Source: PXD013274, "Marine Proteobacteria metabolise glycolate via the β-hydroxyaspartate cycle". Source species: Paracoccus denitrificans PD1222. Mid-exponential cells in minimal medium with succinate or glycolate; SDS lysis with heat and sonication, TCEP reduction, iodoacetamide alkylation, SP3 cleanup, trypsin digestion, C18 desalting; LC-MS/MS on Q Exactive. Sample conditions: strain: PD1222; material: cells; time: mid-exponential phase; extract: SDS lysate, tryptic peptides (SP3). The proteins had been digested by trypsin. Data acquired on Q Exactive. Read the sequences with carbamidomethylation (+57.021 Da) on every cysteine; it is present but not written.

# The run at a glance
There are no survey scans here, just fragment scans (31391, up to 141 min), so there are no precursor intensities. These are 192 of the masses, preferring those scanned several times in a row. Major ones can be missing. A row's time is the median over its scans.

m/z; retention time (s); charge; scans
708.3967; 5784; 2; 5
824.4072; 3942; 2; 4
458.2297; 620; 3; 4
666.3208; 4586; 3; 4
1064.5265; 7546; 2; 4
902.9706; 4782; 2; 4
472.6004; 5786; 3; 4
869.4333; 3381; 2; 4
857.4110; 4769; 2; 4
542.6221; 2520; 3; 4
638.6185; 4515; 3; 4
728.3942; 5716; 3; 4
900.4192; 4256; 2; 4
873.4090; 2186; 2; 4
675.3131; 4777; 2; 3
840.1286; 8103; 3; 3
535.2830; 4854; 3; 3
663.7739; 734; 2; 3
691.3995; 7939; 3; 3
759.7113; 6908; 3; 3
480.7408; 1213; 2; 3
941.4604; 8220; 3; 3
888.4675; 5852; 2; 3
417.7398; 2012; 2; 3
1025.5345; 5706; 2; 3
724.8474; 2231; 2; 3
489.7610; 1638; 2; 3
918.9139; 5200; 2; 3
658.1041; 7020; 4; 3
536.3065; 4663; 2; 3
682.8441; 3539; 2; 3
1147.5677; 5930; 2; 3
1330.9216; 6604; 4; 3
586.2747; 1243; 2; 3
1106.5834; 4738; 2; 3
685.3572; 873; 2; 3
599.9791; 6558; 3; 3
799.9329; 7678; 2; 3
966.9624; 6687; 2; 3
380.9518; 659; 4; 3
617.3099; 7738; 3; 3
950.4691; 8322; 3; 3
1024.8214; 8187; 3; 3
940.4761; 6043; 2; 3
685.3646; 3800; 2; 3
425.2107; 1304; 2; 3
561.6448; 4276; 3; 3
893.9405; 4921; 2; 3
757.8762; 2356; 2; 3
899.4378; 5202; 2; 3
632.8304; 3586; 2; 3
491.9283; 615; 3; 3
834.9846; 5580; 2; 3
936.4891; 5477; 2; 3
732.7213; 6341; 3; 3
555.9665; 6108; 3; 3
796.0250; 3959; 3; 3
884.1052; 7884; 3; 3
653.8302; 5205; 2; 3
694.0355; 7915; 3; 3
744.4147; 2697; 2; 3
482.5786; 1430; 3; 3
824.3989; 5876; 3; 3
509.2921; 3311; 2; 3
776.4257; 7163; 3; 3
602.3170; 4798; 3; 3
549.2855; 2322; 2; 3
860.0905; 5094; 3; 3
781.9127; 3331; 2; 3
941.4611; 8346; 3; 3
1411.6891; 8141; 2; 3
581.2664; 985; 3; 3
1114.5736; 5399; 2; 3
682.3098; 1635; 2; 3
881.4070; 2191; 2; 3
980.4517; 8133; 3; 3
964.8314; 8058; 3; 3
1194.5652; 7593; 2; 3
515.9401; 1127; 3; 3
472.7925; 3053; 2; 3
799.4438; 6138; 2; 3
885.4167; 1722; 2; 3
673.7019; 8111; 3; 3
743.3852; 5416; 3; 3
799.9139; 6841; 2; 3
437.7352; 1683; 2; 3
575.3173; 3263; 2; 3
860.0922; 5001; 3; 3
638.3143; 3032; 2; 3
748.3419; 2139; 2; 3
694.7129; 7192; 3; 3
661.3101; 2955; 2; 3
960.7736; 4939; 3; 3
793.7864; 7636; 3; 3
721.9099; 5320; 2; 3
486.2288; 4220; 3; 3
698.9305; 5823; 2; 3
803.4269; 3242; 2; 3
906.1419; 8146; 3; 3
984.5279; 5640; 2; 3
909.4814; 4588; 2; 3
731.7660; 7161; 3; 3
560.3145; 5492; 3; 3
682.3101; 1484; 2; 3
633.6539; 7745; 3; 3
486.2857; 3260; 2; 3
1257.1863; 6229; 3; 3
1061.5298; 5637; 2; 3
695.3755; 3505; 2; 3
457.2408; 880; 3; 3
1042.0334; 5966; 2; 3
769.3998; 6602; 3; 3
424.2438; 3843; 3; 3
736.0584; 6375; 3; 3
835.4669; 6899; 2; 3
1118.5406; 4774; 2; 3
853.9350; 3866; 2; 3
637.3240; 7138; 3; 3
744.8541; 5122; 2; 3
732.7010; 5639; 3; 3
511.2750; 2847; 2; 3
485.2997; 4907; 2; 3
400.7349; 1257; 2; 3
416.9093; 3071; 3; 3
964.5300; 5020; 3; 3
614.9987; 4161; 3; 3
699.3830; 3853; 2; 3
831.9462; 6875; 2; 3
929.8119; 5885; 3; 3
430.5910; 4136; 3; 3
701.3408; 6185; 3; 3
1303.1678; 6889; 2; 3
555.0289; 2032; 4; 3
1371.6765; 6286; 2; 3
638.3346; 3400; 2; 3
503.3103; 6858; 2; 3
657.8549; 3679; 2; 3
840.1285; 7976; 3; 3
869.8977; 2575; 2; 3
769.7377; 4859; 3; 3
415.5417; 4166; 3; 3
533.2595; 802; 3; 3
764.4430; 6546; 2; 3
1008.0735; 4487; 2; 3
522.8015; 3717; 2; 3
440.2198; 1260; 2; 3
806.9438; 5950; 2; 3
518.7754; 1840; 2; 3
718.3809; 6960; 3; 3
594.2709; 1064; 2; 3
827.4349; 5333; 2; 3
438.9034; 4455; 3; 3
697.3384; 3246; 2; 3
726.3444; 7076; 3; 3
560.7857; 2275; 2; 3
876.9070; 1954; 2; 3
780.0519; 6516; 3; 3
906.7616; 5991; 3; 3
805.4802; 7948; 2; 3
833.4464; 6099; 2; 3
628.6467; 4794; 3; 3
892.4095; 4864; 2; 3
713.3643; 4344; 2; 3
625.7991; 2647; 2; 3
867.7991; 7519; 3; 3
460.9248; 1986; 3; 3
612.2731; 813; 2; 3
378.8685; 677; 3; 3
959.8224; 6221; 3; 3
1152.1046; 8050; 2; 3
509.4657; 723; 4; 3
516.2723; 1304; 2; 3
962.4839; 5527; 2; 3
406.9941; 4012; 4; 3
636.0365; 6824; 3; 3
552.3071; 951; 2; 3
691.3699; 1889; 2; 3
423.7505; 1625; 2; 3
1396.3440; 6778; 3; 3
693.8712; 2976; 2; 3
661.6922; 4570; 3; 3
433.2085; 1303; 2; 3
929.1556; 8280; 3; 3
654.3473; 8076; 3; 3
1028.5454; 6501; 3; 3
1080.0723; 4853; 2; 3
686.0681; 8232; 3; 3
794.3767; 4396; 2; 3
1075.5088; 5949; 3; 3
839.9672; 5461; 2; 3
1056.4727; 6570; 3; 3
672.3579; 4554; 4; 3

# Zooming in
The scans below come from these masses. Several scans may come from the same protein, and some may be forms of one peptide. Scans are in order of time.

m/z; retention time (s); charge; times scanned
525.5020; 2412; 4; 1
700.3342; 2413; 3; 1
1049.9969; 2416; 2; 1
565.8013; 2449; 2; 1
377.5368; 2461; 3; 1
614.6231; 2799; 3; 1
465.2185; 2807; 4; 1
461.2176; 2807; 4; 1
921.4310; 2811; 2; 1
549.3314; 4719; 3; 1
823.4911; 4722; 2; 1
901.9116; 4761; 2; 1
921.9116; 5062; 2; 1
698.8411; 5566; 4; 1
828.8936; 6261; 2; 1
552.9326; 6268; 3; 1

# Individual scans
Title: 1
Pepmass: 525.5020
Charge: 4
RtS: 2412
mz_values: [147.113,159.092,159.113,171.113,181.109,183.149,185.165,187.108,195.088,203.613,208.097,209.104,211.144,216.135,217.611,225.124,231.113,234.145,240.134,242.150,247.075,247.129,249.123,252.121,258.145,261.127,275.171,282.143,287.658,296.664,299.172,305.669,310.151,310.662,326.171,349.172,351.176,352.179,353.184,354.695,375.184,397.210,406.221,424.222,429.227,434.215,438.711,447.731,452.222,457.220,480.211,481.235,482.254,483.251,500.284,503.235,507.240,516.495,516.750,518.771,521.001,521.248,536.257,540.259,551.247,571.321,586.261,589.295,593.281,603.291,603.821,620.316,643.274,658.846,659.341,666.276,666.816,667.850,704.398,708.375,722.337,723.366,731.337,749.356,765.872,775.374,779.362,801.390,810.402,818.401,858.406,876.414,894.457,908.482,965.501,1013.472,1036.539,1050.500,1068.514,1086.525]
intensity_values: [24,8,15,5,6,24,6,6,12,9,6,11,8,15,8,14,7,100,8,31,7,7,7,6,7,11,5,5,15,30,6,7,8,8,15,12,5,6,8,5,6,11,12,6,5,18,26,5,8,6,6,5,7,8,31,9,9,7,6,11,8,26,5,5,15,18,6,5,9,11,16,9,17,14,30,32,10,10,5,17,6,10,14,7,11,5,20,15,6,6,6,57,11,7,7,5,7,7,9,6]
Possible identities:
1) EKGHSVEFTAHPLDAMDSK, probability 99%
Annotation:
- y1, 147.113
- internal SV-28, 159.113
- internal AH-28, 181.109
- internal PL-28, 183.149
- internal SV, 187.108
- internal GH, 195.088
- internal AH, 209.104
- internal PL, 211.144
- y2-18, 216.135
- b4-18(2+), 217.611
- internal FT-18, 231.113
- y2, 234.145
- b2-18, 240.134
- internal MD, 247.075
- internal FT, 249.123
- b2, 258.145
- b5-18(2+), 261.127
- internal TAH, 310.151
- b6-18(2+), 310.662
- internal PLD, 326.171
- y3, 349.172
- b7-18(2+), 375.184
- internal PLDA, 397.210
- b4-18, 434.215
- y8(2+), 438.711
- b4, 452.222
- internal FTAH, 457.220
- y4, 480.211
- y9(2+), 507.240
- parent-18(4+), 521.001
- parent-17(4+), 521.248
- y5, 551.247
- y11(2+), 593.281
- b11-18(2+), 603.291
- b6-18, 620.316
- internal PLDAMD, 643.274
- y6, 666.276
- y12(2+), 666.816
- y13-18(2+), 722.337
- y13(2+), 731.337
- b7-18, 749.356
- b14-18(2+), 765.872
- y7, 779.362
- b15-18(2+), 801.390
- b15(2+), 810.402
- y8-18, 858.406
- y8, 876.414
- y9, 1013.472
- b10-18, 1068.514
- b10, 1086.525

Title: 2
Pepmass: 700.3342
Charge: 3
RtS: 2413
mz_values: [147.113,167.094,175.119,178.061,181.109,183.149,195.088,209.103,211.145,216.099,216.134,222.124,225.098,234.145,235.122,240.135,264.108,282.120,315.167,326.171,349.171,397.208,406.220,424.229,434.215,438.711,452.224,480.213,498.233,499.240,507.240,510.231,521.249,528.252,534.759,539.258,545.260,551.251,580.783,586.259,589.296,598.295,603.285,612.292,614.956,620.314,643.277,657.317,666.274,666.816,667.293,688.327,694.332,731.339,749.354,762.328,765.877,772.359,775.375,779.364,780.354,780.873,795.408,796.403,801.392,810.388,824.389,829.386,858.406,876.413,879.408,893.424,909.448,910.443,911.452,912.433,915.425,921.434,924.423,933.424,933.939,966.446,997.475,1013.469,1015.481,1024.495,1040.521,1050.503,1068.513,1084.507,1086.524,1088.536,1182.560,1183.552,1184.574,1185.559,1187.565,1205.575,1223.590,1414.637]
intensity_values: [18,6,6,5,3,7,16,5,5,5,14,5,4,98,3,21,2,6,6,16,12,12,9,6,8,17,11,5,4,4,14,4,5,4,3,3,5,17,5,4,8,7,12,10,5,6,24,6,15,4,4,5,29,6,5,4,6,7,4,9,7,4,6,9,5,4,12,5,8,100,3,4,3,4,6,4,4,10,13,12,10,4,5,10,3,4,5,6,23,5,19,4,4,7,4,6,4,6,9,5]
Same neutral mass as scan 1, in a different charge state and at about the same time. Shared peaks include that scan's y6, y7, y8, y8(2+), y9, y9(2+), y12(2+) and y13(2+).
Possible identities:
1) EKGHSVEFTAHPLDAMDSK, probability 99%
Annotation:
- y1, 147.113
- internal GH-28, 167.094
- internal AH-28, 181.109
- internal PL-28, 183.149
- internal GH, 195.088
- internal AH, 209.103
- internal PL, 211.145
- y2-18, 216.134
- internal HS, 225.098
- y2, 234.145
- internal HP, 235.122
- b2-18, 240.135
- internal GHS-18, 264.108
- internal GHS, 282.120
- b3, 315.167
- internal PLD, 326.171
- y3, 349.171
- internal PLDA, 397.208
- a4, 424.229
- b4-18, 434.215
- y8(2+), 438.711
- b4, 452.224
- y4, 480.213
- y9-18(2+), 498.233
- b9-18(2+), 499.240
- y9(2+), 507.240
- b5-18, 521.249
- internal PLDAM, 528.252
- b10-18(2+), 534.759
- b5, 539.258
- y5, 551.251
- b11-18(2+), 603.285
- b11(2+), 612.292
- b6-18, 620.314
- internal PLDAMD, 643.277
- y18(3+), 657.317
- y6, 666.274
- y12(2+), 666.816
- parent-18(3+), 694.332
- y13(2+), 731.339
- b7-18, 749.354
- y7-17, 762.328
- b14-18(2+), 765.877
- y14-17(2+), 772.359
- y7, 779.364
- y14(2+), 780.873
- b15-18(2+), 801.392
- b15(2+), 810.388
- y15(2+), 824.389
- y8-18, 858.406
- y8, 876.413
- y17-18(2+), 912.433
- y17(2+), 921.434
- b17-18(2+), 924.423
- b17(2+), 933.424
- b9-18, 997.475
- y9, 1013.469
- b9, 1015.481
- b10-18, 1068.513
- y10, 1084.507
- b10, 1086.524
- y11, 1185.559
- b11-18, 1205.575
- b11, 1223.590

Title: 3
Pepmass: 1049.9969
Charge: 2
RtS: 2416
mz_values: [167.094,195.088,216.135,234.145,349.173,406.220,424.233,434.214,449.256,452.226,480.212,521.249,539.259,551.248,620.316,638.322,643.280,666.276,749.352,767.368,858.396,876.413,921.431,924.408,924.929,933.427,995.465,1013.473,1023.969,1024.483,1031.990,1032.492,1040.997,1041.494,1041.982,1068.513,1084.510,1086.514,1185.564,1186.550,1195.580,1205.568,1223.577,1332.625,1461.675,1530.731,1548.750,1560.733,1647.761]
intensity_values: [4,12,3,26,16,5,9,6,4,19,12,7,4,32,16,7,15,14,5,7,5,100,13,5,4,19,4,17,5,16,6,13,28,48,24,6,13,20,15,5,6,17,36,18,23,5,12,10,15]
Same neutral mass as scan 1, at another charge and at about the same time. Shared peaks include scan 1's b10, y2, y3, y4, y5, y6, y8 and y9.
Possible identities:
1) EKGHSVEFTAHPLDAMDSK, probability 99%
Annotation:
- internal GH-28, 167.094
- internal GH, 195.088
- y2-18, 216.135
- y2, 234.145
- y3, 349.173
- a4, 424.233
- b4-18, 434.214
- b4, 452.226
- y4, 480.212
- b5-18, 521.249
- b5, 539.259
- y5, 551.248
- b6-18, 620.316
- b6, 638.322
- internal PLDAMD, 643.280
- y6, 666.276
- b7-18, 749.352
- b7, 767.368
- y8-18, 858.396
- y8, 876.413
- y17(2+), 921.431
- b17-18(2+), 924.408
- b17-17(2+), 924.929
- b17(2+), 933.427
- y9-18, 995.465
- y9, 1013.473
- parent-18(2+), 1040.997
- parent-17(2+), 1041.494
- b10-18, 1068.513
- y10, 1084.510
- b10, 1086.514
- y11, 1185.564
- a11, 1195.580
- b11-18, 1205.568
- b11, 1223.577
- y12, 1332.625
- y13, 1461.675
- b14-18, 1530.731
- b14, 1548.750
- y14, 1560.733
- y15, 1647.761

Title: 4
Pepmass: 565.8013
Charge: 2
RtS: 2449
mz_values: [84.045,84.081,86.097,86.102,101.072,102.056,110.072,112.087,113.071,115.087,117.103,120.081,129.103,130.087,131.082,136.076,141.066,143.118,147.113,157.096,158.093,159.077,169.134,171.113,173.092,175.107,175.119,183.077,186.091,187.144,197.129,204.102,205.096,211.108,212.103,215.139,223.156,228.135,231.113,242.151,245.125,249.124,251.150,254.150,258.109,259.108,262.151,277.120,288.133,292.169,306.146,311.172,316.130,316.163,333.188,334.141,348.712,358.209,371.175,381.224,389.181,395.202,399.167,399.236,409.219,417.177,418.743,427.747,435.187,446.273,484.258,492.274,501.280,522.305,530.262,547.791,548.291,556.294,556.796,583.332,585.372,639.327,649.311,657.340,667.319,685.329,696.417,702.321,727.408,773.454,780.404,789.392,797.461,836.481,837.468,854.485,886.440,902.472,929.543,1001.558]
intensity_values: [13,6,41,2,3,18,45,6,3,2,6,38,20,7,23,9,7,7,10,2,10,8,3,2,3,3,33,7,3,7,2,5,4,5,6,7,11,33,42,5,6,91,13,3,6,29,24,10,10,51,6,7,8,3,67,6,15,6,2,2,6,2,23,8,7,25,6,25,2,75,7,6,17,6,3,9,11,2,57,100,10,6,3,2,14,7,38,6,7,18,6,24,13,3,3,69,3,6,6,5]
Possible identities:
1) EFGTLHIASR, probability 99%
Annotation:
- immonium E-18, 84.045
- immonium L/I, 86.097
- a1, 102.056
- immonium H, 110.072
- immonium R-17, 112.087
- immonium F, 120.081
- internal GT-28, 131.082
- internal GT-18, 141.066
- y1-17, 158.093
- internal GT, 159.077
- y1, 175.119
- internal TL-28, 187.144
- internal TL-18, 197.129
- internal FG, 205.096
- internal TL, 215.139
- internal LH-28, 223.156
- y2-17, 245.125
- a2, 249.124
- internal LH, 251.150
- b2-18, 259.108
- y2, 262.151
- b2, 277.120
- y5(2+), 292.169
- a3, 306.146
- b3-18, 316.130
- y3-17, 316.163
- y3, 333.188
- b3, 334.141
- y6(2+), 348.712
- y7(2+), 399.236
- internal GTLH, 409.219
- b4-18, 417.177
- y8-18(2+), 418.743
- y8(2+), 427.747
- b4, 435.187
- y4, 446.273
- y9-18(2+), 492.274
- y9(2+), 501.280
- b5-18, 530.262
- parent-18(2+), 556.796
- y5, 583.332
- a6, 657.340
- b6-18, 667.319
- b6, 685.329
- y6, 696.417
- b7-18, 780.404
- y7, 797.461
- y8-18, 836.481
- y8, 854.485
- y9, 1001.558

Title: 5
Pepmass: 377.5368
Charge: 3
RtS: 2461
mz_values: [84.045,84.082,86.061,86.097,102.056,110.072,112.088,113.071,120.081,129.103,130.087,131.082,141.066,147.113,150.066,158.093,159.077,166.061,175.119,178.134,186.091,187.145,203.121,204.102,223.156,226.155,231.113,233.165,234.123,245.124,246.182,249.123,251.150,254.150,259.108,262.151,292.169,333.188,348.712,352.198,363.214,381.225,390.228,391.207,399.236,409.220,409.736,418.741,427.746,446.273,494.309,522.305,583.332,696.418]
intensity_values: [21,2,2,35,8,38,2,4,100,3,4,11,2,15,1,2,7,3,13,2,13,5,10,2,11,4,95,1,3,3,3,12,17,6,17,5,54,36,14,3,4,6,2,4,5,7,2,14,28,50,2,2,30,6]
The same neutral mass as scan 4, at another charge and at about the same time. The peaks in common include scan 4's y3, y4, y5, y5(2+), y6, y6(2+), y7(2+) and y8(2+).
Possible identities:
1) EFGTLHIASR, probability 99%
Annotation:
- immonium E-18, 84.045
- immonium L/I, 86.097
- a1, 102.056
- immonium H, 110.072
- immonium R-17, 112.088
- immonium F, 120.081
- internal GT-28, 131.082
- internal GT-18, 141.066
- y1-17, 158.093
- internal GT, 159.077
- y1, 175.119
- internal LH-28, 223.156
- y2-17, 245.124
- a2, 249.123
- internal LH, 251.150
- b2-18, 259.108
- y2, 262.151
- y5(2+), 292.169
- y3, 333.188
- y6(2+), 348.712
- internal TLH, 352.198
- y7-18(2+), 390.228
- y7(2+), 399.236
- internal GTLH, 409.220
- y8-18(2+), 418.741
- y8(2+), 427.746
- y4, 446.273
- y5, 583.332
- y6, 696.418

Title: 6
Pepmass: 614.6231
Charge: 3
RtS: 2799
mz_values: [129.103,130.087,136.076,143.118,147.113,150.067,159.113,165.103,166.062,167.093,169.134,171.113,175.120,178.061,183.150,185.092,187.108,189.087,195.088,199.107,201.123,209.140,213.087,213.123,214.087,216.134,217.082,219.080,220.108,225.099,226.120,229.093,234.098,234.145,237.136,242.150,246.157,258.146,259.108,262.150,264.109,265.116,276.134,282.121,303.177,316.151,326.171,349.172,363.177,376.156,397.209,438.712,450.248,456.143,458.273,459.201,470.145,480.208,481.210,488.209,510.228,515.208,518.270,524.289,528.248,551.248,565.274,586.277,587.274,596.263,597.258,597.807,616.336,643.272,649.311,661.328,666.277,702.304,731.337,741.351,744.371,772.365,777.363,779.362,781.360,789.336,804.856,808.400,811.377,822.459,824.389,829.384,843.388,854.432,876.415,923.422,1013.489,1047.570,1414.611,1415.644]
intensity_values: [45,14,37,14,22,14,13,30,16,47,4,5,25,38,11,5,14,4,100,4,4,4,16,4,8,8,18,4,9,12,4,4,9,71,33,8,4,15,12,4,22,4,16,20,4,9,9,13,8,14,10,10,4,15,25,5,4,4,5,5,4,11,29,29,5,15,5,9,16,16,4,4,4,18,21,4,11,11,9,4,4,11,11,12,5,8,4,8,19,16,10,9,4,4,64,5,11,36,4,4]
Against scan 1, this peptide measures about 257.13 Da lighter. Recurring here: scan 1's y3, y4, y5, y6, y7, y8, y8(2+) and y13(2+). Shifted by that mass: scan 1's b4 to 195.088 (b2 here), b10 to 829.384 (b8 here).
Possible identities:
1) GHSVEFTAHPLDAMDSK, probability 99%
Annotation:
- y1-18, 129.103
- y1-17, 130.087
- y1, 147.113
- a2, 167.093
- b2, 195.088
- y2-18, 216.134
- y2, 234.145
- b3-18, 264.109
- b3, 282.121
- internal SVE, 316.151
- internal PLD, 326.171
- y3, 349.172
- b4-18, 363.177
- internal PLDA, 397.209
- y8(2+), 438.712
- y4, 480.208
- b5, 510.228
- internal PLDAM, 528.248
- y5, 551.248
- internal PLDAMD, 643.272
- y6, 666.277
- y13(2+), 731.337
- y14-17(2+), 772.365
- y7, 779.362
- b15(2+), 804.856
- b8-18, 811.377
- y15(2+), 824.389
- b8, 829.384
- y8, 876.415

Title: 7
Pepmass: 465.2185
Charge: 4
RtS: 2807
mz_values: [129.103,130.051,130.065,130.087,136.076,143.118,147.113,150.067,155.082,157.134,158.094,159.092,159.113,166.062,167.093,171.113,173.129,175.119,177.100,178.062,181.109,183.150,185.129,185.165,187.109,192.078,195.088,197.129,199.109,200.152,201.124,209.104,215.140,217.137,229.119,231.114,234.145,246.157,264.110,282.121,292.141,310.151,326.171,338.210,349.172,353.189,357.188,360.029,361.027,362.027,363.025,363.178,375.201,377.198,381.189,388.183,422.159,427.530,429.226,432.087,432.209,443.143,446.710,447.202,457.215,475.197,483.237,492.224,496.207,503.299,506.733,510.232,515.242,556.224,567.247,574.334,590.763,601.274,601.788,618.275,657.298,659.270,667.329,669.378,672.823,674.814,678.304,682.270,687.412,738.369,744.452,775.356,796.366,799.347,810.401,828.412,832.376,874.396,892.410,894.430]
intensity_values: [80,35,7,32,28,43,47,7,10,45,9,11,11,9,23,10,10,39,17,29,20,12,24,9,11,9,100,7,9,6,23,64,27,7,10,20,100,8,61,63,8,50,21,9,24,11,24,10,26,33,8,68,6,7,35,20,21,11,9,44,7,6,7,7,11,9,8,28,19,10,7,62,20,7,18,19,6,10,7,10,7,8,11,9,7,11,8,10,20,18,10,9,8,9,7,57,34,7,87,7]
Against scan 6, the neutral mass is about 16.00 Da heavier. Shared peaks include scan 6's b2, b3, b5, y1, y2 and y3. Shifted by that mass, divided by the ion's charge: scan 6's y4 to 496.207, y5 to 567.247, y6 to 682.270, y8 to 892.410, y8(2+) to 446.710.
Possible identities:
1) GHSVEFTAHPLDAM[+15.9949]DSK, probability 99%
Annotation:
- y1-18, 129.103
- y1-17, 130.087
- y1, 147.113
- internal SV-28, 159.113
- a2, 167.093
- internal AH-28, 181.109
- internal SV, 187.109
- b2, 195.088
- internal VE-28, 201.124
- internal AH, 209.104
- internal VE, 229.119
- y2, 234.145
- b3-18, 264.110
- b3, 282.121
- internal TAH-18, 292.141
- internal TAH, 310.151
- internal PLD, 326.171
- y3, 349.172
- b4-18, 363.178
- b4, 381.189
- y4-64, 432.209
- y8(2+), 446.710
- y9-64(2+), 483.237
- b5-18, 492.224
- y4, 496.207
- y9-17(2+), 506.733
- b5, 510.232
- y9(2+), 515.242
- y5, 567.247
- y11(2+), 601.274
- y6-64, 618.275
- b6, 657.298
- internal PLDAM[+15.9949]D, 659.270
- b13-18(2+), 672.823
- y12(2+), 674.814
- y6, 682.270
- y8-64, 828.412
- y15(2+), 832.376
- y8-18, 874.396
- y8, 892.410

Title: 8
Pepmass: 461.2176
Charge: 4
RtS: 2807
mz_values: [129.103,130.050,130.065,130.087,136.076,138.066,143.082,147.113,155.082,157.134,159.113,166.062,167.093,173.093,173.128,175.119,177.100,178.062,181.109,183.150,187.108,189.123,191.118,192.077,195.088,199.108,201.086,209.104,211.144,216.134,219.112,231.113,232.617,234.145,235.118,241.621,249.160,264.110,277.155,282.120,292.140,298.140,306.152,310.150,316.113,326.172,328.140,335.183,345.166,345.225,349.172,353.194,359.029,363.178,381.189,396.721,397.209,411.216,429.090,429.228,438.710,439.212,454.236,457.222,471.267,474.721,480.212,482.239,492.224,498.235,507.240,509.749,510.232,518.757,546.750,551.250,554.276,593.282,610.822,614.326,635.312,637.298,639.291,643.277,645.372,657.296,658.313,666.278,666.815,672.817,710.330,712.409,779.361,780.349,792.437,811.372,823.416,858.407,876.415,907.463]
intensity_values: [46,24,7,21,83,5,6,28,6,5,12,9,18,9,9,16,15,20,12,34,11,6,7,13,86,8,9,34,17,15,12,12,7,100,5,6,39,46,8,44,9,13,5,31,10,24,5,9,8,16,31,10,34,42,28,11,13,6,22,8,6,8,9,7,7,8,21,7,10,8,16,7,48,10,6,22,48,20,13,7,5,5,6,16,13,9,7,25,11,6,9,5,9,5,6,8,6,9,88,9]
The same neutral mass as scan 6, in a different charge state and at about the same time. The peaks in common include scan 6's y2, y3, y4, y5, y6, y7, y8 and y8(2+).
Possible identities:
1) GHSVEFTAHPLDAMDSK, probability 99%
Annotation:
- y1-18, 129.103
- y1-17, 130.087
- y1, 147.113
- internal TA-18, 155.082
- internal SV-28, 159.113
- a2, 167.093
- internal TA, 173.093
- internal AH-28, 181.109
- internal PL-28, 183.150
- internal SV, 187.108
- b2, 195.088
- internal AH, 209.104
- internal PL, 211.144
- y2-18, 216.134
- y2, 234.145
- internal HP, 235.118
- b3-18, 264.110
- b3, 282.120
- internal TAH-18, 292.140
- internal TAH, 310.150
- internal PLD, 326.172
- y3, 349.172
- a4, 353.194
- b4-18, 363.178
- b4, 381.189
- internal PLDA, 397.209
- y8(2+), 438.710
- internal FTAH, 457.222
- b9-18(2+), 474.721
- y4, 480.212
- a5, 482.239
- b5-18, 492.224
- y9-18(2+), 498.235
- y9(2+), 507.240
- b5, 510.232
- y5, 551.250
- y11(2+), 593.282
- b12-18(2+), 637.298
- b6-18, 639.291
- internal PLDAMD, 643.277
- b6, 657.296
- y6, 666.278
- y12(2+), 666.815
- b13-18(2+), 672.817
- y7, 779.361
- b8-18, 811.372
- y8-18, 858.407
- y8, 876.415

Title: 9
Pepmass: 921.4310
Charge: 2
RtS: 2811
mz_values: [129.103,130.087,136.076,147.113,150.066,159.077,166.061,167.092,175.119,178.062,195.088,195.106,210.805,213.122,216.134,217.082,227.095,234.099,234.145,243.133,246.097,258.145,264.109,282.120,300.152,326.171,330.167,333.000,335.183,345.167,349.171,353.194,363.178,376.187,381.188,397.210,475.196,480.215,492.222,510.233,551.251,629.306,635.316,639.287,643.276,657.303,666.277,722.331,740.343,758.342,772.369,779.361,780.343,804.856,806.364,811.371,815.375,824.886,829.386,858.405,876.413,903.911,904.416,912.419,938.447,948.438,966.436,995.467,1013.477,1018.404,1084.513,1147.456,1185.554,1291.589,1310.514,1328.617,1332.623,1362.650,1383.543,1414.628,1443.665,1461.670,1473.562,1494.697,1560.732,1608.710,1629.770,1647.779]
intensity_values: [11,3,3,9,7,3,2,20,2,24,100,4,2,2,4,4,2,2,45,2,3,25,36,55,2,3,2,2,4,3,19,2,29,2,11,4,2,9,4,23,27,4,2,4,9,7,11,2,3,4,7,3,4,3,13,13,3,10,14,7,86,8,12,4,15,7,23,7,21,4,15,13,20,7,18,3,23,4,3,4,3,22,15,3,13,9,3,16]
Same neutral mass as scan 6, at another charge and at about the same time. Shared peaks include that scan's y1, y2, y3, y4, y5, y6, y7 and y8.
Possible identities:
1) GHSVEFTAHPLDAMDSK, probability 99%
Annotation:
- y1-18, 129.103
- y1-17, 130.087
- y1, 147.113
- a2, 167.092
- b2, 195.088
- y2-18, 216.134
- y2, 234.145
- b3-18, 264.109
- b3, 282.120
- internal PLD, 326.171
- y3, 349.171
- a4, 353.194
- b4-18, 363.178
- internal VEF, 376.187
- b4, 381.188
- internal PLDA, 397.210
- y4, 480.215
- b5-18, 492.222
- b5, 510.233
- y5, 551.251
- a6, 629.306
- b6-18, 639.287
- internal PLDAMD, 643.276
- b6, 657.303
- y6, 666.277
- y13-18(2+), 722.331
- b7-18, 740.343
- b7, 758.342
- y14-17(2+), 772.369
- y7, 779.361
- b15(2+), 804.856
- b8-18, 811.371
- y15-18(2+), 815.375
- b8, 829.386
- y8-18, 858.405
- y8, 876.413
- parent-18(2+), 912.419
- a9, 938.447
- b9-18, 948.438
- b9, 966.436
- y9-18, 995.467
- y9, 1013.477
- y10, 1084.513
- y11, 1185.554
- b12, 1291.589
- y12, 1332.623
- b13, 1362.650
- y13-18, 1443.665
- y13, 1461.670
- y14, 1560.732
- b15, 1608.710
- y15-18, 1629.770
- y15, 1647.779

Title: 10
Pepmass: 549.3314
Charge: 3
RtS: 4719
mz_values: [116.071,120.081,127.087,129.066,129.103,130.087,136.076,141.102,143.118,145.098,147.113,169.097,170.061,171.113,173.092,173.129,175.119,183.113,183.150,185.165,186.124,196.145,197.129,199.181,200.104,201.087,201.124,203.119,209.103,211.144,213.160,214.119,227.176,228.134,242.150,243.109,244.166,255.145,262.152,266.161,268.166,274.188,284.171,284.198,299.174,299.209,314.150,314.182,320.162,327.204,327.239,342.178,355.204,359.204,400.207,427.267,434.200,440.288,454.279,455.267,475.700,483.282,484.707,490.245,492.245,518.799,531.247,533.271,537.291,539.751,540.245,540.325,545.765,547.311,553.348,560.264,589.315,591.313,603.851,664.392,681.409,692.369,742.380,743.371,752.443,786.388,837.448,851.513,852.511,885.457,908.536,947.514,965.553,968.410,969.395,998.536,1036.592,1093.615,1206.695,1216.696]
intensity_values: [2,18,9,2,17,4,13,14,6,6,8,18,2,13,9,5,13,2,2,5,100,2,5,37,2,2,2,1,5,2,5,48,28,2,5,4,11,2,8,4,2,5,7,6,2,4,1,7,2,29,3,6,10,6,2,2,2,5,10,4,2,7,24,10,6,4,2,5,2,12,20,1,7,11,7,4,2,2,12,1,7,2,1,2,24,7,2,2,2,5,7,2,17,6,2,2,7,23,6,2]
Possible identities:
1) NVLIIGAGGVAQVVAHK, probability 99%
Annotation:
- internal GA, 129.066
- y1-18, 129.103
- y1-17, 130.087
- internal IG-28, 143.118
- y1, 147.113
- internal IG, 171.113
- internal VL-28, 185.165
- a2, 186.124
- internal LI-28, 199.181
- internal AQ, 200.104
- internal AH, 209.103
- internal VL, 213.160
- b2, 214.119
- internal LI, 227.176
- internal QV, 228.134
- internal IGA, 242.150
- internal GAGG, 243.109
- y2-18, 266.161
- y2, 284.171
- internal IIG, 284.198
- internal VAQ, 299.174
- a3, 299.209
- b3, 327.204
- b4, 440.288
- y4, 454.279
- y10(2+), 483.282
- y11(2+), 518.799
- y12(2+), 547.311
- y5, 553.348
- y13(2+), 603.851
- y6, 681.409
- y7, 752.443
- y8, 851.513
- y8 isotope, 852.511
- y9, 908.536
- y10, 965.553
- y11, 1036.592
- y13, 1206.695

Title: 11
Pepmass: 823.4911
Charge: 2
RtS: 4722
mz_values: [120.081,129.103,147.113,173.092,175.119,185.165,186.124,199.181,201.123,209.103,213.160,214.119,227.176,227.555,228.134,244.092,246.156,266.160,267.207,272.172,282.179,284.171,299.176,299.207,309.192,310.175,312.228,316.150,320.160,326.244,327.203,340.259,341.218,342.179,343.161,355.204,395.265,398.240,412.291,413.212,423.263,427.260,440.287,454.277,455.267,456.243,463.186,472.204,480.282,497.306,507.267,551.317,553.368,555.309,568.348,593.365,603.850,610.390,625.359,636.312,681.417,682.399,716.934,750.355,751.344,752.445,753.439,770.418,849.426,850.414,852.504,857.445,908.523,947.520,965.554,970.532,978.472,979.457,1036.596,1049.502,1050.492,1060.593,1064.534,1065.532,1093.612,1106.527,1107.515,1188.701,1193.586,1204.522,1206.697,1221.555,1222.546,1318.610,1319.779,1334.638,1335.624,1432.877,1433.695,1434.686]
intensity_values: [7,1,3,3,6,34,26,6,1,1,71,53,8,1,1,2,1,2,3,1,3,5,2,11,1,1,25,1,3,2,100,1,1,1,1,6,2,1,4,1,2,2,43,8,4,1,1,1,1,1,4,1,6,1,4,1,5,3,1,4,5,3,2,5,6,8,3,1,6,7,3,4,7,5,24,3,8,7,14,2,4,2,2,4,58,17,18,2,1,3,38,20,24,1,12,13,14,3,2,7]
Same neutral mass as scan 10, in a different charge state and at about the same time. The peaks in common include scan 10's y2, y4, y7, y9, y10, y11, y13 and y13(2+).
Possible identities:
1) NVLIIGAGGVAQVVAHK, probability 99%
Annotation:
- y1-18, 129.103
- y1, 147.113
- a2, 186.124
- internal LI-28, 199.181
- internal AH, 209.103
- b2, 214.119
- internal LI, 227.176
- internal QV, 228.134
- y2-18, 266.160
- y2, 284.171
- a3, 299.207
- b3-18, 309.192
- b3-17, 310.175
- internal VLI, 326.244
- b3, 327.203
- internal LII, 340.259
- y3, 355.204
- internal VAQV, 398.240
- a4, 412.291
- b4-17, 423.263
- b4, 440.287
- y4, 454.277
- b5, 553.368
- b6-17, 593.365
- y13(2+), 603.850
- b6, 610.390
- y15(2+), 716.934
- y7, 752.445
- y9, 908.523
- y10, 965.554
- y11, 1036.596
- y12, 1093.612
- y13, 1206.697
- y14, 1319.779
- y15, 1432.877
Probably mixed in: VLVIDGAEVNENFAR [z=2] - y1 175.119, b2 213.160, y2 246.156, b3 312.228, y4 507.267, y5 636.312, y6 750.355, y7 849.426, y9 1049.502, y10 1106.527, y11 1221.555, y12 1334.638, y13 1433.695

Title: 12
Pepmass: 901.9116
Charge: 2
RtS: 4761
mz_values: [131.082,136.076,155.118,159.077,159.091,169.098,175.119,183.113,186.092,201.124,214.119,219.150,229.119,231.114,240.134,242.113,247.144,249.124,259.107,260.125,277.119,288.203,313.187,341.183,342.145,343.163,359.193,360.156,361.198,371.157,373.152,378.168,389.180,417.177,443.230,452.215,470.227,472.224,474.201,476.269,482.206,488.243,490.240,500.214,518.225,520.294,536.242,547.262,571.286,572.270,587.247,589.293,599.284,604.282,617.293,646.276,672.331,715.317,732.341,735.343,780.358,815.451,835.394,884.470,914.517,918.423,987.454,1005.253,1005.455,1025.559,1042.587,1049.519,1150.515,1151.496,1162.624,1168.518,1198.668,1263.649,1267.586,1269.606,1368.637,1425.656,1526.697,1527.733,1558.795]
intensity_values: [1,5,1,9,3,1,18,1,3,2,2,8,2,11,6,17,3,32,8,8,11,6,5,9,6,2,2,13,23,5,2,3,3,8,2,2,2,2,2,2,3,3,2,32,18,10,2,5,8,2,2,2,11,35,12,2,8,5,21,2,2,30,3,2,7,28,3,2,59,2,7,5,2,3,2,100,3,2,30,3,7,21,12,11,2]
Possible identities:
1) EFTGTVYSWQGGEWR, probability 99%
Annotation:
- internal TG-28, 131.082
- immonium Y, 136.076
- internal TG, 159.077
- immonium W, 159.091
- y1, 175.119
- internal TV-18, 183.113
- internal TV, 201.124
- internal TGT-18, 242.113
- a2, 249.124
- b2-18, 259.107
- internal TGT, 260.125
- b2, 277.119
- internal TGTV, 359.193
- b3-18, 360.156
- y2, 361.198
- internal GEW, 373.152
- b3, 378.168
- b4-18, 417.177
- y3-18, 472.224
- y3, 490.240
- b5-18, 518.225
- b5, 536.242
- y4, 547.262
- y5, 604.282
- b6-18, 617.293
- y6-17, 715.317
- y6, 732.341
- b7-18, 780.358
- y7, 918.423
- y8-18, 987.454
- y8, 1005.455
- y9-18, 1150.515
- y9-17, 1151.496
- y9, 1168.518
- y10, 1267.586
- y11, 1368.637
- y12, 1425.656
- y13, 1526.697

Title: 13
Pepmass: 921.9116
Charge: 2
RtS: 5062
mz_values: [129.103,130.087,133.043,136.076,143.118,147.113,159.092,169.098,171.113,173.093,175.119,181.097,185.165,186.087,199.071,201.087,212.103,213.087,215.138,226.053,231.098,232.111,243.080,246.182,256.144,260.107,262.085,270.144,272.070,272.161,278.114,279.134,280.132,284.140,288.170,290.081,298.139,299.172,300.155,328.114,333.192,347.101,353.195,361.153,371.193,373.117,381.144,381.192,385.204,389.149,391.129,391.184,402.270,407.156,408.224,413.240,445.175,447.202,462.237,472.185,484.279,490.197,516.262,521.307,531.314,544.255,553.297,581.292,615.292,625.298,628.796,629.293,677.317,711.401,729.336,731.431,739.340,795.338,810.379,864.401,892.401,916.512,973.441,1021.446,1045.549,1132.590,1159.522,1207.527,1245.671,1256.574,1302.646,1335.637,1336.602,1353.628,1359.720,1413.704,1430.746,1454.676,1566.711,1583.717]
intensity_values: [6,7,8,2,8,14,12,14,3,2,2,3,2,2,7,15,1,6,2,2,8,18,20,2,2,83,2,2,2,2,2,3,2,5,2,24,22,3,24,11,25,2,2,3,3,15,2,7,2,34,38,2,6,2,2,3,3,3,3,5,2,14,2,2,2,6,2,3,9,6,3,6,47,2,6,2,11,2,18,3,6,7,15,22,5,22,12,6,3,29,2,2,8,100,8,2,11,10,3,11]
Possible identities:
1) VCETPPWYANYEWK, probability 99%
Annotation:
- y1-18, 129.103
- y1-17, 130.087
- immonium C(cam), 133.043
- immonium Y, 136.076
- y1, 147.113
- immonium W, 159.092
- internal AN, 186.087
- internal ET-18, 213.087
- internal ET, 231.098
- a2, 232.111
- internal PW-28, 256.144
- b2, 260.107
- internal CE-28, 262.085
- internal CE-18, 272.070
- internal NY, 278.114
- internal PW, 284.140
- internal CE, 290.081
- y2, 333.192
- a3, 361.153
- internal CET-18, 373.117
- internal PPW, 381.192
- b3, 389.149
- internal CET, 391.129
- internal NYE, 407.156
- internal PWY, 447.202
- y3, 462.237
- b4-18, 472.185
- b4, 490.197
- internal PPWY, 544.255
- internal PPWYA, 615.292
- y4, 625.298
- y9(2+), 628.796
- y10(2+), 677.317
- internal PPWYAN, 729.336
- y5, 739.340
- y6, 810.379
- y7, 973.441
- y8, 1159.522
- y9, 1256.574
- y10-17, 1336.602
- y10, 1353.628
- y11, 1454.676
- y12, 1583.717
Probably mixed in: AEVIANLSEGQTVEGVVK [z=2] - b2 201.087, y2 246.182, b3 300.155, y4 402.270, b4 413.240, b5 484.279, y5 531.314, b7 711.401, y7 731.431, y9 916.512, y10 1045.549, y11 1132.590, y12 1245.671, y13 1359.720, y14 1430.746

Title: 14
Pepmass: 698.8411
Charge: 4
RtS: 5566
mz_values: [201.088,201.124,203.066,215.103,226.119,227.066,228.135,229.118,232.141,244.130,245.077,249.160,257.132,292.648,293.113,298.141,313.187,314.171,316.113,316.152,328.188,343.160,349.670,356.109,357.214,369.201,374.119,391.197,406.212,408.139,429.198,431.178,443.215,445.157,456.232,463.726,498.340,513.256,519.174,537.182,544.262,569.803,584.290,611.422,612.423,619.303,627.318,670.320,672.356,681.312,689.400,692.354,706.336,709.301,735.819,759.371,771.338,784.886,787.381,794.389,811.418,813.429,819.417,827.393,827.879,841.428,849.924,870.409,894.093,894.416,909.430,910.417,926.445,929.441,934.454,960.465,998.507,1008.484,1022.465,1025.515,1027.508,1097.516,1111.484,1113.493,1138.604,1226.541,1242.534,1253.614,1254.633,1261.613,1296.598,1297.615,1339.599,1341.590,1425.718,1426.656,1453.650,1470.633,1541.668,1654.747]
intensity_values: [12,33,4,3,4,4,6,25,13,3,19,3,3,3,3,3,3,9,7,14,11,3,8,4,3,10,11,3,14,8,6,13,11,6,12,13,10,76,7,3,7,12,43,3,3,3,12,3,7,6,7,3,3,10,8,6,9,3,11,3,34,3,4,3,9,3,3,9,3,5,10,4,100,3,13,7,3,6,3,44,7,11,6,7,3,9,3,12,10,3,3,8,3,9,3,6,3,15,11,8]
Possible identities:
1) LAEDEYFDKIDSIDIVDINAGSHGR, probability 99%
Annotation:
- internal AE, 201.088
- internal SI, 201.124
- internal DS, 203.066
- internal VD, 215.103
- internal ED-18, 227.066
- internal IN, 228.135
- internal ID, 229.118
- y2, 232.141
- internal DK, 244.130
- internal ED, 245.077
- y5(2+), 257.132
- y6(2+), 292.648
- internal EY, 293.113
- internal IDS-18, 298.141
- b3, 314.171
- internal AED, 316.113
- internal IDS, 316.152
- internal DIV, 328.188
- internal DIN, 343.160
- y7(2+), 349.670
- internal EDE-18, 356.109
- internal DKI, 357.214
- y3, 369.201
- internal EDE, 374.119
- internal FDK, 391.197
- y8(2+), 406.212
- internal DEY, 408.139
- b4, 429.198
- internal DSID, 431.178
- internal DIVD, 443.215
- internal AEDE, 445.157
- y4, 456.232
- y9(2+), 463.726
- y5, 513.256
- internal EDEY, 537.182
- y11(2+), 569.803
- y6, 584.290
- y12(2+), 627.318
- y7-17, 681.312
- y15(2+), 784.886
- y8-17, 794.389
- y8, 811.418
- b14(2+), 827.879
- y16(2+), 841.428
- y9-17, 909.430
- y9, 926.445
- y10-17, 1008.484
- y10, 1025.515
- y19-18(2+), 1027.508
- b9, 1111.484
- y11, 1138.604
- y12, 1253.614
- b11, 1339.599
- b12, 1426.656
- b14, 1654.747

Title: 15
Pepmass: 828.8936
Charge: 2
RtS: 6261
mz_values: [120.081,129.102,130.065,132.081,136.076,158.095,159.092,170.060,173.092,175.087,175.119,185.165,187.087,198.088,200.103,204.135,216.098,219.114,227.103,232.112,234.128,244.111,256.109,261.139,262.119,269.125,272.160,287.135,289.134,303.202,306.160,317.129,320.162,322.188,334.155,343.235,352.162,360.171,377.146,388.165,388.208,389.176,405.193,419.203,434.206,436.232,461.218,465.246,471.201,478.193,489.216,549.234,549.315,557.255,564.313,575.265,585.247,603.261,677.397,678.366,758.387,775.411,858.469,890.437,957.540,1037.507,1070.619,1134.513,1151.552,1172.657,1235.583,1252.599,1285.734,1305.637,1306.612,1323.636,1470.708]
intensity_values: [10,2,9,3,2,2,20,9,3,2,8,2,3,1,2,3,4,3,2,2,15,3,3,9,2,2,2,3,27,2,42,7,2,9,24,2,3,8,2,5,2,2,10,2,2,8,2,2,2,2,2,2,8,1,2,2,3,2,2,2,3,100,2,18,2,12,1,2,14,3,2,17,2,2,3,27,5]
Possible identities:
1) WFATNFDPEINFR, probability 99%
Annotation:
- immonium F, 120.081
- y1-17, 158.095
- immonium W, 159.092
- internal AT, 173.092
- y1, 175.119
- internal TN-18, 198.088
- internal TN, 216.098
- internal FA, 219.114
- internal PE, 227.103
- internal NF, 262.119
- internal ATN-18, 269.125
- internal ATN, 287.135
- a2, 306.160
- internal FAT, 320.162
- y2, 322.188
- b2, 334.155
- internal NFD, 377.146
- y6(2+), 388.208
- b3, 405.193
- y3-17, 419.203
- internal FATN, 434.206
- y3, 436.232
- internal TNFD, 478.193
- y4, 549.315
- b5-17, 603.261
- y6-17, 758.387
- y6, 775.411
- y7, 890.437
- y8, 1037.507
- y9, 1151.552
- y10, 1252.599
- y11-17, 1306.612
- y11, 1323.636
- y12, 1470.708

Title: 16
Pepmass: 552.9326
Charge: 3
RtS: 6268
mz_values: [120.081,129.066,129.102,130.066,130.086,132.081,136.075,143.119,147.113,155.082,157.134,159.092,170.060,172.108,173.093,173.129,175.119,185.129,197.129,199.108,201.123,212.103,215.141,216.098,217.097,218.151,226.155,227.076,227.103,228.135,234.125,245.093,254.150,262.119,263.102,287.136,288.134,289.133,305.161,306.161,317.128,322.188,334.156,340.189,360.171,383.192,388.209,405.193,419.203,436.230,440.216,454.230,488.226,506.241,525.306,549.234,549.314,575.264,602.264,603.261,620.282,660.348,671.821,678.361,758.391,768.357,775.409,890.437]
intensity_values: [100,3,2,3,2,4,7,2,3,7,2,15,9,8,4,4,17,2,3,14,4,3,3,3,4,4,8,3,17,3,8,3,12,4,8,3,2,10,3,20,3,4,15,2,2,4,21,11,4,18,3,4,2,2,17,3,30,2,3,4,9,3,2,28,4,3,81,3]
The same neutral mass as scan 15, at another charge and at about the same time. Recurring here: that scan's b3, y1, y2, y3, y4, y6, y6(2+) and y7.
Possible identities:
1) WFATNFDPEINFR, probability 99%
Annotation:
- immonium F, 120.081
- internal AT-18, 155.082
- immonium W, 159.092
- internal AT, 173.093
- y1, 175.119
- internal PE-28, 199.108
- internal TN, 216.098
- internal PE, 227.103
- internal IN, 228.135
- internal NF-28, 234.125
- internal NF, 262.119
- internal FD, 263.102
- internal ATN, 287.136
- y2-17, 305.161
- a2, 306.161
- y2, 322.188
- b2, 334.156
- internal PEI, 340.189
- y6(2+), 388.209
- b3, 405.193
- y3-17, 419.203
- y3, 436.230
- internal PEIN, 454.230
- b4-18, 488.226
- b4, 506.241
- y4, 549.314
- b5-17, 603.261
- b5, 620.282
- y5-18, 660.348
- y5, 678.361
- y6-17, 758.391
- y6, 775.409
- y7, 890.437

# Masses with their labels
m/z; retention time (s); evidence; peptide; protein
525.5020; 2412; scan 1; EKGHSVEFTAHPLDAMDSK; Carboxynorspermidine dehydrogenase (A1B695)
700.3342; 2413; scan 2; EKGHSVEFTAHPLDAMDSK; Carboxynorspermidine dehydrogenase (A1B695)
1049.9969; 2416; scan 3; EKGHSVEFTAHPLDAMDSK; Carboxynorspermidine dehydrogenase (A1B695)
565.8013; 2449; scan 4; EFGTLHIASR; Carboxynorspermidine dehydrogenase (A1B695)
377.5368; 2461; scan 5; EFGTLHIASR; Carboxynorspermidine dehydrogenase (A1B695)
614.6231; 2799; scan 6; GHSVEFTAHPLDAMDSK; Carboxynorspermidine dehydrogenase (A1B695)
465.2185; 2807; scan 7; GHSVEFTAHPLDAM[+15.9949]DSK; Carboxynorspermidine dehydrogenase (A1B695)
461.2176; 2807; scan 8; GHSVEFTAHPLDAMDSK; Carboxynorspermidine dehydrogenase (A1B695)
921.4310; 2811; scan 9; GHSVEFTAHPLDAMDSK; Carboxynorspermidine dehydrogenase (A1B695)
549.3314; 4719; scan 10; NVLIIGAGGVAQVVAHK; Carboxynorspermidine dehydrogenase (A1B695)
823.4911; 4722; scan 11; NVLIIGAGGVAQVVAHK; Carboxynorspermidine dehydrogenase (A1B695)
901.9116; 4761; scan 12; EFTGTVYSWQGGEWR; Carboxynorspermidine dehydrogenase (A1B695)
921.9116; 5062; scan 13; VCETPPWYANYEWK; Carboxynorspermidine dehydrogenase (A1B695)
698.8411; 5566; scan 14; LAEDEYFDKIDSIDIVDINAGSHGR; Carboxynorspermidine dehydrogenase (A1B695)
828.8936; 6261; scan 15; WFATNFDPEINFR; Carboxynorspermidine dehydrogenase (A1B695)
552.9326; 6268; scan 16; WFATNFDPEINFR; Carboxynorspermidine dehydrogenase (A1B695)

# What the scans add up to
- Scans 1, 2, 3, 4, 5, 6, 7, 8, 9, 10, 11, 12, 13, 14, 15 and 16: 8 peptides of Carboxynorspermidine dehydrogenase (Pden_2955, A1B695). These scans cover residues 4-20, 27-36, 50-68, 117-130 and 159-211 of its 407 residues.